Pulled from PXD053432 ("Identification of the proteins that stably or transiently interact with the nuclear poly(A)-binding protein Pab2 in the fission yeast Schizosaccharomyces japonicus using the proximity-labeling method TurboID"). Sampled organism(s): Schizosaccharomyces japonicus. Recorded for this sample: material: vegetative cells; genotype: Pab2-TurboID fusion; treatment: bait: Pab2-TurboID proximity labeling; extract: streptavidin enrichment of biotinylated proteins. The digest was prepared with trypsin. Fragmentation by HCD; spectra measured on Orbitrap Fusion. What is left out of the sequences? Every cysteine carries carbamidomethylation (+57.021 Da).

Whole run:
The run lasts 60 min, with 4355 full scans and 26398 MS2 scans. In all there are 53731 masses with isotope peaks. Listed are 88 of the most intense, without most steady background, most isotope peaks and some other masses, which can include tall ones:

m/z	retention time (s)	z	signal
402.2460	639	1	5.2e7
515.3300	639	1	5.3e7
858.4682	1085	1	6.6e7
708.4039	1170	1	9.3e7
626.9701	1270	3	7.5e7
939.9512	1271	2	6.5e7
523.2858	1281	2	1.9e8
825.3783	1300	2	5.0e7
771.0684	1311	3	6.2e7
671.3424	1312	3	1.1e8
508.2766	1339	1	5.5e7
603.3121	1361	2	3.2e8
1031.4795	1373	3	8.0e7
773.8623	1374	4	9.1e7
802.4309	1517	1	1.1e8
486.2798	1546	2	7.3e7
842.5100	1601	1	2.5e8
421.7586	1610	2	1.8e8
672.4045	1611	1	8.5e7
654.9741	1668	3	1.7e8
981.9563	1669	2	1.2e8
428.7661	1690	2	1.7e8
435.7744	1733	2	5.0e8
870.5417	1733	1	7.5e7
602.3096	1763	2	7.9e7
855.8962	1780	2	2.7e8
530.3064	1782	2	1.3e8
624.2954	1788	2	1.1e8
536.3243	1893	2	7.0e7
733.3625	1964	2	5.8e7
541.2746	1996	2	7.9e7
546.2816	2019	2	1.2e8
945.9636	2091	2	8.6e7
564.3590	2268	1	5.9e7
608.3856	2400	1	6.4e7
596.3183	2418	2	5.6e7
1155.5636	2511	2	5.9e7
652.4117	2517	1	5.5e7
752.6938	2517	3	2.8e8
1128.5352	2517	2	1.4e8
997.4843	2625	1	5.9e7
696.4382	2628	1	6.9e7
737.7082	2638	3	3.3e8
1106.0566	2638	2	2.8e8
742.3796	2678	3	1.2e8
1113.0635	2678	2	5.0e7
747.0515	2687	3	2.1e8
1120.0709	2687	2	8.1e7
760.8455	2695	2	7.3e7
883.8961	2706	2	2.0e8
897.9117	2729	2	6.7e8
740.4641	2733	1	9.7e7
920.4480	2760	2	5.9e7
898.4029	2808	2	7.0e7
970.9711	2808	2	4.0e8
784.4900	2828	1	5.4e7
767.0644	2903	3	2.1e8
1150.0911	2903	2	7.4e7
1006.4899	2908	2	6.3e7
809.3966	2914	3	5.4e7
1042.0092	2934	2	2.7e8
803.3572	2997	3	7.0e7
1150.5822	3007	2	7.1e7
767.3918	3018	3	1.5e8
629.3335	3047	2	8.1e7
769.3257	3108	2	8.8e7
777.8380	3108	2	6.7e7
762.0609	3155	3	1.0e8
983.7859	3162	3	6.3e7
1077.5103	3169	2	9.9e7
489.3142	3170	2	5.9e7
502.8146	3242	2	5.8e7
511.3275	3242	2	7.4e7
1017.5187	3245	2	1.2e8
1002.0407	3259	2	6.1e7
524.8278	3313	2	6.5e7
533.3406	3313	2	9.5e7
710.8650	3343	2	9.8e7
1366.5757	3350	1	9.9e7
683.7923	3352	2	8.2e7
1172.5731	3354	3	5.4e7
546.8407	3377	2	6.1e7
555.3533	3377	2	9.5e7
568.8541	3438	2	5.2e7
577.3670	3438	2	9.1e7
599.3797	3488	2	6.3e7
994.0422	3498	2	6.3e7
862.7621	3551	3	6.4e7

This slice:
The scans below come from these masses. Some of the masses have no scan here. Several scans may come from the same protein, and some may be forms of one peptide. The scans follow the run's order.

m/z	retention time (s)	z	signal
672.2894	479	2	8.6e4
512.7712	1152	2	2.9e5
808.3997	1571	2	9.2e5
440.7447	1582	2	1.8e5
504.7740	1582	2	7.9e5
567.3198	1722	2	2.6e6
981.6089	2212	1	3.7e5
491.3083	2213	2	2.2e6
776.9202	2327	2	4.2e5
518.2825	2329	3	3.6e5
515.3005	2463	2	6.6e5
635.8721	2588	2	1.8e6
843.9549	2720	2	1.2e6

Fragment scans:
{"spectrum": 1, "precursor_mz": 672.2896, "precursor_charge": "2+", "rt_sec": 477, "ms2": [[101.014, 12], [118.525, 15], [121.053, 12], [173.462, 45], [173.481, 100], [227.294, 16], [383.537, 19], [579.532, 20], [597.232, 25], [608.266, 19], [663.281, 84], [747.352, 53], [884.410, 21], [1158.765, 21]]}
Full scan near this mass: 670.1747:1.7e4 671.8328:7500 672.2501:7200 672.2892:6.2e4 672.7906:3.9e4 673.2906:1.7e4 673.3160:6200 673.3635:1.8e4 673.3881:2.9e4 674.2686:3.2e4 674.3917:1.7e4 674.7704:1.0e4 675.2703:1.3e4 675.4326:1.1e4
Best candidate: ENTDHPTEGTDK (60%)
From: Thyroid receptor interacting protein (rqt4, B6JZQ1), if the peptide is right
Peak labels:
663.281	p-H2O^2+
747.352	y7
597.232	b5
884.410	y8

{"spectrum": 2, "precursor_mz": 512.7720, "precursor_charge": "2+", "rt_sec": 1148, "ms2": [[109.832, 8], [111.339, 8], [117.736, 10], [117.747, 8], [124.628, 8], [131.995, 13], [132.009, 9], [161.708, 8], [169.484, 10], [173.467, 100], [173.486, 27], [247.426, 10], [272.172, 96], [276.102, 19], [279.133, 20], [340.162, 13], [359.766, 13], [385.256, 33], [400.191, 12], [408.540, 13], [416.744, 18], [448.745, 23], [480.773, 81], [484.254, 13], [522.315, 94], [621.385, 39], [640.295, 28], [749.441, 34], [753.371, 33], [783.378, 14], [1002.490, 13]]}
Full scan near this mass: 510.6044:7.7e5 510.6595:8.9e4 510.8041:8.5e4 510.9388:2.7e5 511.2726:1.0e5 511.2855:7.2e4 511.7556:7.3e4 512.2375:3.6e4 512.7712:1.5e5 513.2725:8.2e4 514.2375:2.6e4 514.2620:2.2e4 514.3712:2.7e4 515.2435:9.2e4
Best candidate: GAM(+15.99)QVHIPR (99%)
From: Thyroid receptor interacting protein (rqt4, B6JZQ1)
Peak labels:
272.172	y2
522.315	y4
480.773	p-CH4SO^2+
621.385	y5
749.441	y6
753.371	b7
385.256	y3
640.295	b6
448.745	y7^2+
276.102	b3
416.744	y7-CH4SO^2+
484.254	y8^2+
340.162	b4-CH4SO

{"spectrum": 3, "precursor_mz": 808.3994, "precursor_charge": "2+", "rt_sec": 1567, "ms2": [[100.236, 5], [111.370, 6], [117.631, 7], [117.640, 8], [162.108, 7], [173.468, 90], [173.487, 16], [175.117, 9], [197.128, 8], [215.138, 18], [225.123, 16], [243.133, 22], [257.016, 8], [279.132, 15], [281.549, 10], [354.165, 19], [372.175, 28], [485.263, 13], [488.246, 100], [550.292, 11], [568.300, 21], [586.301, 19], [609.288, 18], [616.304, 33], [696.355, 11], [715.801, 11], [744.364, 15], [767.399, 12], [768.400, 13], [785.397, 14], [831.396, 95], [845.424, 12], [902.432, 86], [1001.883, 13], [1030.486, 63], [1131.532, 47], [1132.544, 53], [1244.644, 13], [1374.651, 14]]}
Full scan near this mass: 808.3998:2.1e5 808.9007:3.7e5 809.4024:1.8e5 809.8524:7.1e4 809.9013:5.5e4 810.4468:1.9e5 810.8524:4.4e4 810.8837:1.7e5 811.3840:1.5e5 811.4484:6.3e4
Best candidate: EIELTQASQQPESR (99%)
From: Thyroid receptor interacting protein (rqt4, B6JZQ1)
Peak labels:
488.246	y4
831.396	y7
902.432	y8
1030.486	y9
1132.544	y10 iso1
1131.532	y10
616.304	y5
372.175	b3
243.133	b2
568.300	b5-H2O
586.301	b5
354.165	b3-H2O
215.138	a2
225.123	b2-H2O
744.364	y6
785.397	b7
485.263	b4
767.399	b7-H2O
696.355	b6-H2O
175.117	y1

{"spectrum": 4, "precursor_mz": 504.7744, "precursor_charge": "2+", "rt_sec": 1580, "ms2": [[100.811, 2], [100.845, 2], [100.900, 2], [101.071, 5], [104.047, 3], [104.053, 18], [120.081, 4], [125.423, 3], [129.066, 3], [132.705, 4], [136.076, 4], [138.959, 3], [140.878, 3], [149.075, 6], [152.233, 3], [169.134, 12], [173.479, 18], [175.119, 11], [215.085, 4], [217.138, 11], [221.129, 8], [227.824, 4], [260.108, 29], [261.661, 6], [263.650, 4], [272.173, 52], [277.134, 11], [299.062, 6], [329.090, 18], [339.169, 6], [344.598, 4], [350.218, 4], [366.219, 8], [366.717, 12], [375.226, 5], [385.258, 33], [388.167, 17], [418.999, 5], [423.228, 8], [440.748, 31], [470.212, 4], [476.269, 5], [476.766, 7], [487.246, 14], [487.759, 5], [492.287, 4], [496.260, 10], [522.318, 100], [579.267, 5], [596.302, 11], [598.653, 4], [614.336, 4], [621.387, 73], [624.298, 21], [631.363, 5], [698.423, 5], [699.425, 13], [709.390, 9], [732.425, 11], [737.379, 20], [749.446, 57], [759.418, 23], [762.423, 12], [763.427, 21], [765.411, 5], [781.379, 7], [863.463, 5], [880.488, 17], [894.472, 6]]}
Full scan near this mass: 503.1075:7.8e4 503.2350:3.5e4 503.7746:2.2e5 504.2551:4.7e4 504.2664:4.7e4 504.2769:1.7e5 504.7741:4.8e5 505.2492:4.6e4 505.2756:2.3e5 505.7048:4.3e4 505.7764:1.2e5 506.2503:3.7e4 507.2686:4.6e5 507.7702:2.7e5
Compared with scan 2, the neutral mass is about 16.00 Da lighter. Recurring here: scan 2's y2, y3, y4, y5 and y6. Shifted by that mass, divided by the ion's charge: scan 2's b3 to 260.108, b6 to 624.298, b7 to 737.379, y7^2+ to 440.748, y8^2+ to 476.269.
Best candidate: GAMQVHIPR (99%)
From: Thyroid receptor interacting protein (rqt4, B6JZQ1)
Peak labels:
522.318	y4
621.387	y5
749.446	y6
272.173	y2
385.258	y3
440.748	y7^2+
260.108	b3
624.298	b6
737.379	b7
104.053	imm(M)
880.488	y7
388.167	b4
366.717	y6-NH3^2+
732.425	y6-NH3
596.302	a6
175.119	y1
496.260	p-NH3^2+
709.390	a7
261.661	y4^2+
101.071	a2
863.463	y7-NH3
476.269	y8^2+
375.226	y6^2+
350.218	int(VHI)
470.212	b5-NH3
129.066	b2

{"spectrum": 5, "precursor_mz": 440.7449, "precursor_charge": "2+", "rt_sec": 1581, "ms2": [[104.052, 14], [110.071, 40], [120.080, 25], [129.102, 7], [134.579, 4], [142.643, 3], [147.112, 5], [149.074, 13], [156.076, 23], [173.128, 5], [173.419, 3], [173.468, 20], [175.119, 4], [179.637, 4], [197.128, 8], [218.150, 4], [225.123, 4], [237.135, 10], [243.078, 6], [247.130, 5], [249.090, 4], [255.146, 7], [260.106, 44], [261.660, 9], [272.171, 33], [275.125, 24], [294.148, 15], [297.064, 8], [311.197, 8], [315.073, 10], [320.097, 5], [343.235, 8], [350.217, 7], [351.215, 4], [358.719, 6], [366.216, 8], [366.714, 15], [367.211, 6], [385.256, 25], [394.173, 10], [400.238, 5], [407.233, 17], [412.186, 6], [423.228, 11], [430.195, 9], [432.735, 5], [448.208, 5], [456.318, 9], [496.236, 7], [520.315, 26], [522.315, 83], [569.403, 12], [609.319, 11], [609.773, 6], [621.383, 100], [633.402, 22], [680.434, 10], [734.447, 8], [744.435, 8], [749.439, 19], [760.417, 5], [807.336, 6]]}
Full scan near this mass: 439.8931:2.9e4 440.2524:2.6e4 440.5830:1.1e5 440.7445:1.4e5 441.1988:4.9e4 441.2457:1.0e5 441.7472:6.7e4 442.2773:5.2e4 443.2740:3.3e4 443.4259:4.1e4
Relative to scan 4, this peptide measures about 128.06 Da lighter. The two peak together, so the shorter may have broken off the longer in the ion source. Shared peaks include that scan's y1, y2, y3, y4, y4^2+, y5 and y6. Moved by the same mass, divided by the ion's charge: scan 4's b4 to 260.106 (b2 here), b6 to 496.236 (b4 here), b7 to 609.319 (b5 here), y6^2+ to 311.197 (y5^2+ here).
Best candidate: MQVHIPR (99%)
From: Thyroid receptor interacting protein (rqt4, B6JZQ1)
Peak labels:
621.383	y5
522.315	y4
260.106	b2
110.071	imm(H)
272.171	y2
385.256	y3
749.439	y6
366.714	y6-NH3^2+
104.052	imm(M)
609.319	b5
237.135	int(VH)
261.660	y4^2+
311.197	y5^2+
350.217	int(VHI)
255.146	y2-NH3
496.236	b4
243.078	b2-NH3
175.119	y1

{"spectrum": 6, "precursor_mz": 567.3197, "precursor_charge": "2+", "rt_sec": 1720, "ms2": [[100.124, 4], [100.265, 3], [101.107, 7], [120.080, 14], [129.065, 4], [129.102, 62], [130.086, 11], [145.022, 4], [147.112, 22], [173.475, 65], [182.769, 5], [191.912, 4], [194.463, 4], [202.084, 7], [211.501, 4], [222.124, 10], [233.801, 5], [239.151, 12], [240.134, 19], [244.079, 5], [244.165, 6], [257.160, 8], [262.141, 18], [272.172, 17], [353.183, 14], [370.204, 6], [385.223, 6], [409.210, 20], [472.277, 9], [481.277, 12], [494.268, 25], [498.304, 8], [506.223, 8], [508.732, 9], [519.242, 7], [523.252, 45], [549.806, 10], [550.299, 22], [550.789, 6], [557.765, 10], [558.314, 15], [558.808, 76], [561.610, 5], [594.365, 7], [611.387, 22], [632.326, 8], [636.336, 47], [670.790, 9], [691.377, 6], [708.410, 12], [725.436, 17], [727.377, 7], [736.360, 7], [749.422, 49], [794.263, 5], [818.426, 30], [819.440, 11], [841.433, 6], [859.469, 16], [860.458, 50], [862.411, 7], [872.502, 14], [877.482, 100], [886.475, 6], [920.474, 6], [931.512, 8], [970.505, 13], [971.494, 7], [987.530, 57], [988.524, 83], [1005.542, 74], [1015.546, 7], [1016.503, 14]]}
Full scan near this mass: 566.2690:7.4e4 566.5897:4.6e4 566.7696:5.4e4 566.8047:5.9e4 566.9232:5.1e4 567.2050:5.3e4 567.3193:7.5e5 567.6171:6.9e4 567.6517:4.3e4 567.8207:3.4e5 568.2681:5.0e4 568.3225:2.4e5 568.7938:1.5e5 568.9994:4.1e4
Best candidate: KQQLLNFDK (99%)
From: Thyroid receptor interacting protein (rqt4, B6JZQ1)
Peak labels:
877.482	y7
988.524	y8-NH3
558.808	p-NH3^2+
1005.542	y8
129.102	y1-H2O
987.530	b8
860.458	y7-NH3
749.422	y6
636.336	y5
523.252	y4
494.268	b8^2+
611.387	b5
147.112	y1
409.210	y3
240.134	b2-NH3
262.141	y2
725.436	b6
859.469	y7-H2O
558.314	p-H2O^2+
120.080	imm(F)
872.502	b7
970.505	b8-NH3
239.151	b2-H2O
481.277	b4-NH3
708.410	b6-NH3
130.086	y1-NH3
498.304	b4
506.223	y4-NH3
257.160	b2
101.107	a1
594.365	b5-NH3
385.223	b3

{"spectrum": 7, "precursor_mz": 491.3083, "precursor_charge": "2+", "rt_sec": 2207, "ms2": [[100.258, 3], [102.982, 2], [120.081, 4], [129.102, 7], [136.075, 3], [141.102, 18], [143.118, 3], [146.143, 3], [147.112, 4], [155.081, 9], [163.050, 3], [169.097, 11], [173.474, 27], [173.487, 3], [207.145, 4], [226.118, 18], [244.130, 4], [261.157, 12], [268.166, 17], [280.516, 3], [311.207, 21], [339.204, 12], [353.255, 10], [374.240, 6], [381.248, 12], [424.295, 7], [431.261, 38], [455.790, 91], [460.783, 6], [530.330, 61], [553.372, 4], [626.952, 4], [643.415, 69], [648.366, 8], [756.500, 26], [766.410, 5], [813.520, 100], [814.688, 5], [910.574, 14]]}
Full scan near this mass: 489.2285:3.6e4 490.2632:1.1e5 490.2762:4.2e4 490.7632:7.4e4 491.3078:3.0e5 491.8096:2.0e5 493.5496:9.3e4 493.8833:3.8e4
Best candidate: APGLIVGLNK (99%)
From: 60S ribosomal protein L36 (rpl36b, B6K3E9)
Peak labels:
813.520	y8
455.790	y9^2+
643.415	y6
530.330	y5
431.261	y4
756.500	y7
311.207	a4
226.118	b3
141.102	a2
268.166	int(PGL)
910.574	y9
339.204	b4
261.157	y2
381.248	int(PGLI)
169.097	b2
155.081	int(PG)
129.102	y1-H2O
374.240	y3
147.112	y1
244.130	y2-NH3

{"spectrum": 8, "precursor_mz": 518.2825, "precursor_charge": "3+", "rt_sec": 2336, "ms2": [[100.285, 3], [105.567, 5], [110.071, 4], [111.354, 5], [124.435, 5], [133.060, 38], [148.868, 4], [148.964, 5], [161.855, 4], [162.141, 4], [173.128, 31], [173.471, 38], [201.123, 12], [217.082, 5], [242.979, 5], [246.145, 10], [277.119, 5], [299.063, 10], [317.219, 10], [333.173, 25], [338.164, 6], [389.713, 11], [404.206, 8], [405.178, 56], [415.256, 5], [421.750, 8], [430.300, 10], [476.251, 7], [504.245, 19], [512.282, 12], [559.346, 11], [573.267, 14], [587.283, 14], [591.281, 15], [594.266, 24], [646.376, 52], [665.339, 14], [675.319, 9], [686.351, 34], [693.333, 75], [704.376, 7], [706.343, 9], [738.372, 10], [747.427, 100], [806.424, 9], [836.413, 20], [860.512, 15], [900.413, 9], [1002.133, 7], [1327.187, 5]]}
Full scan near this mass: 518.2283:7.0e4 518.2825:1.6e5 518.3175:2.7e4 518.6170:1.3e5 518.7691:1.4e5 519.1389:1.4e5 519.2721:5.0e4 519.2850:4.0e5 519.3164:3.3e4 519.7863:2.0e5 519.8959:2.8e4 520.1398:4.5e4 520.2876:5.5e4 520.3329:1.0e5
Best candidate: GTSHGPGVLTSELGLK (90%)
From: Thyroid receptor interacting protein (rqt4, B6JZQ1)
Peak labels:
747.427	y7
693.333	b8
646.376	y6
594.266	b7
860.512	y8
665.339	a8
512.282	p-H2O^3+
559.346	y5
430.300	y4
317.219	y3
806.424	b9
675.319	b8-H2O
421.750	y8-H2O^2+
338.164	b8-H2O^2+
217.082	int(SE)
110.071	imm(H)

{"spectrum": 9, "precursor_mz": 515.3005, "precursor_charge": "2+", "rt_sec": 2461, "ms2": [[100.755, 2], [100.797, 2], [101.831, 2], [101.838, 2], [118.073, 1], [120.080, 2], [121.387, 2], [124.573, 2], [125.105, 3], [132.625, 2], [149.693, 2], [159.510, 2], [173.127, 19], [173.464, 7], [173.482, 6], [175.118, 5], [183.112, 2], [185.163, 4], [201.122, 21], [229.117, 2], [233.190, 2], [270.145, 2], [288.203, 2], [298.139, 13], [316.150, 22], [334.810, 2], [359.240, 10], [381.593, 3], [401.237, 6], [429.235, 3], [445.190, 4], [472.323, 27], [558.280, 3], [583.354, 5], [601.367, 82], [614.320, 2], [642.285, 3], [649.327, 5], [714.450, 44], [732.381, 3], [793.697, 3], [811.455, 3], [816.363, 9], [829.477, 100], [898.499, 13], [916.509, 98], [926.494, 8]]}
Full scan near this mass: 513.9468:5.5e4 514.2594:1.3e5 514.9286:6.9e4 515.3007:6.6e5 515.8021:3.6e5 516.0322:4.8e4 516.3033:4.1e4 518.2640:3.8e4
Best candidate: LSDIELAIR (99%)
From: Thyroid receptor interacting protein (rqt4, B6JZQ1)
Peak labels:
829.477	y7
916.509	y8
601.367	y5
714.450	y6
472.323	y4
316.150	b3
201.122	b2
173.127	a2
298.139	b3-H2O
898.499	y8-H2O
359.240	y3
401.237	a4
583.354	y5-H2O
175.118	y1
445.190	int(SDIE)
429.235	b4
558.280	b5
183.112	b2-H2O
229.117	int(DI)
288.203	y2

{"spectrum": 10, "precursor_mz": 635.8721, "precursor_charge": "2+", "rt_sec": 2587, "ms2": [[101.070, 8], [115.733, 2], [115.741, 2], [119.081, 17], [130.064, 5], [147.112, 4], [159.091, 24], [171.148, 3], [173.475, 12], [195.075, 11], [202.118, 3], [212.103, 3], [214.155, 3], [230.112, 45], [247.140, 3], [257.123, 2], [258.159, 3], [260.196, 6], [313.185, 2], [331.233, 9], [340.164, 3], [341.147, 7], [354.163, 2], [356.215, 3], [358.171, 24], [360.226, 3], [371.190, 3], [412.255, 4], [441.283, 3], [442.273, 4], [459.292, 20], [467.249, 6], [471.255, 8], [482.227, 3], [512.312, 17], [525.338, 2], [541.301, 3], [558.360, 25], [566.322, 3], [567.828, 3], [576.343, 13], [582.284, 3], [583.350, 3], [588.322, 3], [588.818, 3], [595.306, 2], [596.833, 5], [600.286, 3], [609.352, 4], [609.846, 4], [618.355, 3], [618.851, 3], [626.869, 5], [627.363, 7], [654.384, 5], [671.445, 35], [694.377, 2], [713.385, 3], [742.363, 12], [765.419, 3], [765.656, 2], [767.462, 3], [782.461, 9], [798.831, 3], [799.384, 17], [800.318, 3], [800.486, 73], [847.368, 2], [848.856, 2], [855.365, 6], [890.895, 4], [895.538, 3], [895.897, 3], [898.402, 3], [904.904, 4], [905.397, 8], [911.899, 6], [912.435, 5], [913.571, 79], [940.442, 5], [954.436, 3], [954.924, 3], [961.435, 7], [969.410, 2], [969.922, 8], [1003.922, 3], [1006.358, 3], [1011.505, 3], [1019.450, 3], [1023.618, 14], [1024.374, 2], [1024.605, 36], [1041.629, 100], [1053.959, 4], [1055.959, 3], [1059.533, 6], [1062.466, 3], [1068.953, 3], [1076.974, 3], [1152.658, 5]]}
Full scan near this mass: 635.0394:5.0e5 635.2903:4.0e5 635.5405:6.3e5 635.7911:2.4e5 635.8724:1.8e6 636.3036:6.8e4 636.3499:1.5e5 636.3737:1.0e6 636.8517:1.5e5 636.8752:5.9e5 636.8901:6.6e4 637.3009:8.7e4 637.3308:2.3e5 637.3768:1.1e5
Best candidate: TQQLELVQALK (99%)
From: Thyroid receptor interacting protein (rqt4, B6JZQ1)
Peak labels:
1041.629	y9
913.571	y8
800.486	y7
230.112	b2
1024.605	y9-NH3
671.445	y6
558.360	y5
358.171	b3
459.292	y4
512.312	y9-H2O^2+
1023.618	y9-H2O
576.343	y10-H2O^2+
331.233	y3
471.255	b4
101.070	imm(Q)
627.363	p-NH3^2+
341.147	b3-NH3
260.196	y2
1152.658	y10-NH3
626.869	p-H2O^2+
147.112	y1
412.255	int(LVQA)
582.284	b5-H2O
202.118	a2
713.385	b6
212.103	b2-H2O
356.215	int(LEL)
441.283	y4-H2O
371.190	int(QLE)
340.164	b3-H2O
313.185	int(QAL)
257.123	int(QQ)

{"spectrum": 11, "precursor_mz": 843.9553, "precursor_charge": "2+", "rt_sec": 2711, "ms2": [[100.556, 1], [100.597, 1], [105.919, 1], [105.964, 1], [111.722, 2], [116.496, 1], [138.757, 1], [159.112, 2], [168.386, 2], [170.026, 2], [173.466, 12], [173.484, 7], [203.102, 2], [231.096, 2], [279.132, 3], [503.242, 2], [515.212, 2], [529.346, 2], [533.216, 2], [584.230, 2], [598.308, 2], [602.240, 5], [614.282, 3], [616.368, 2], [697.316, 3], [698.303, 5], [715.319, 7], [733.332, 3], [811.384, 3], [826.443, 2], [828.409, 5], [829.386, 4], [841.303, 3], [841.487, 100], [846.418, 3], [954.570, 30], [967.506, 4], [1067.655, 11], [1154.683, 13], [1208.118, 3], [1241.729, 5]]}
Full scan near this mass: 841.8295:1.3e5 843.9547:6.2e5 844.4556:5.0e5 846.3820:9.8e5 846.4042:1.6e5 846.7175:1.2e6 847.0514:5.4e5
Best candidate: TETNSSIIPQSLLQR (99%)
From: Thyroid receptor interacting protein (rqt4, B6JZQ1)
Peak labels:
841.487	y7
954.570	y8
1154.683	y10
1067.655	y9
715.319	b7-H2O
828.409	b8-H2O
602.240	b6-H2O
1241.729	y11
829.386	b8-NH3
733.332	b7
846.418	b8
231.096	b2
203.102	a2
515.212	b5-H2O
616.368	y5
529.346	y4
533.216	b5

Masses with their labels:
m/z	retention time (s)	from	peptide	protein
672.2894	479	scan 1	ENTDHPTEGTDK (uncertain)	rqt4, if the peptide is right
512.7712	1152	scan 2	GAM(+15.99)QVHIPR	rqt4
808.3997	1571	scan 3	EIELTQASQQPESR	rqt4
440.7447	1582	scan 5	MQVHIPR	rqt4
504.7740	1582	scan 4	GAMQVHIPR	rqt4
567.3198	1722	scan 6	KQQLLNFDK	rqt4
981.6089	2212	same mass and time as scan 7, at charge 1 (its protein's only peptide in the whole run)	APGLIVGLNK	rpl36b (rests on one peptide)
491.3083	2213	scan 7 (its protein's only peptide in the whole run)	APGLIVGLNK	rpl36b (rests on one peptide)
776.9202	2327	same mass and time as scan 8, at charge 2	GTSHGPGVLTSELGLK	rqt4
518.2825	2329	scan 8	GTSHGPGVLTSELGLK	rqt4
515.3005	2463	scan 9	LSDIELAIR	rqt4
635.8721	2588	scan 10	TQQLELVQALK	rqt4
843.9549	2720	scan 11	TETNSSIIPQSLLQR	rqt4

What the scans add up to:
- Scans 2, 3, 4, 5, 6, 8, 9, 10 and 11: 8 peptides of Thyroid receptor interacting protein (rqt4, B6JZQ1). These scans cover residues 206-221, 245-267, 313-323, 377-385, 482-490 and 518-532 of its 552 residues. Scan 1 may belong here too.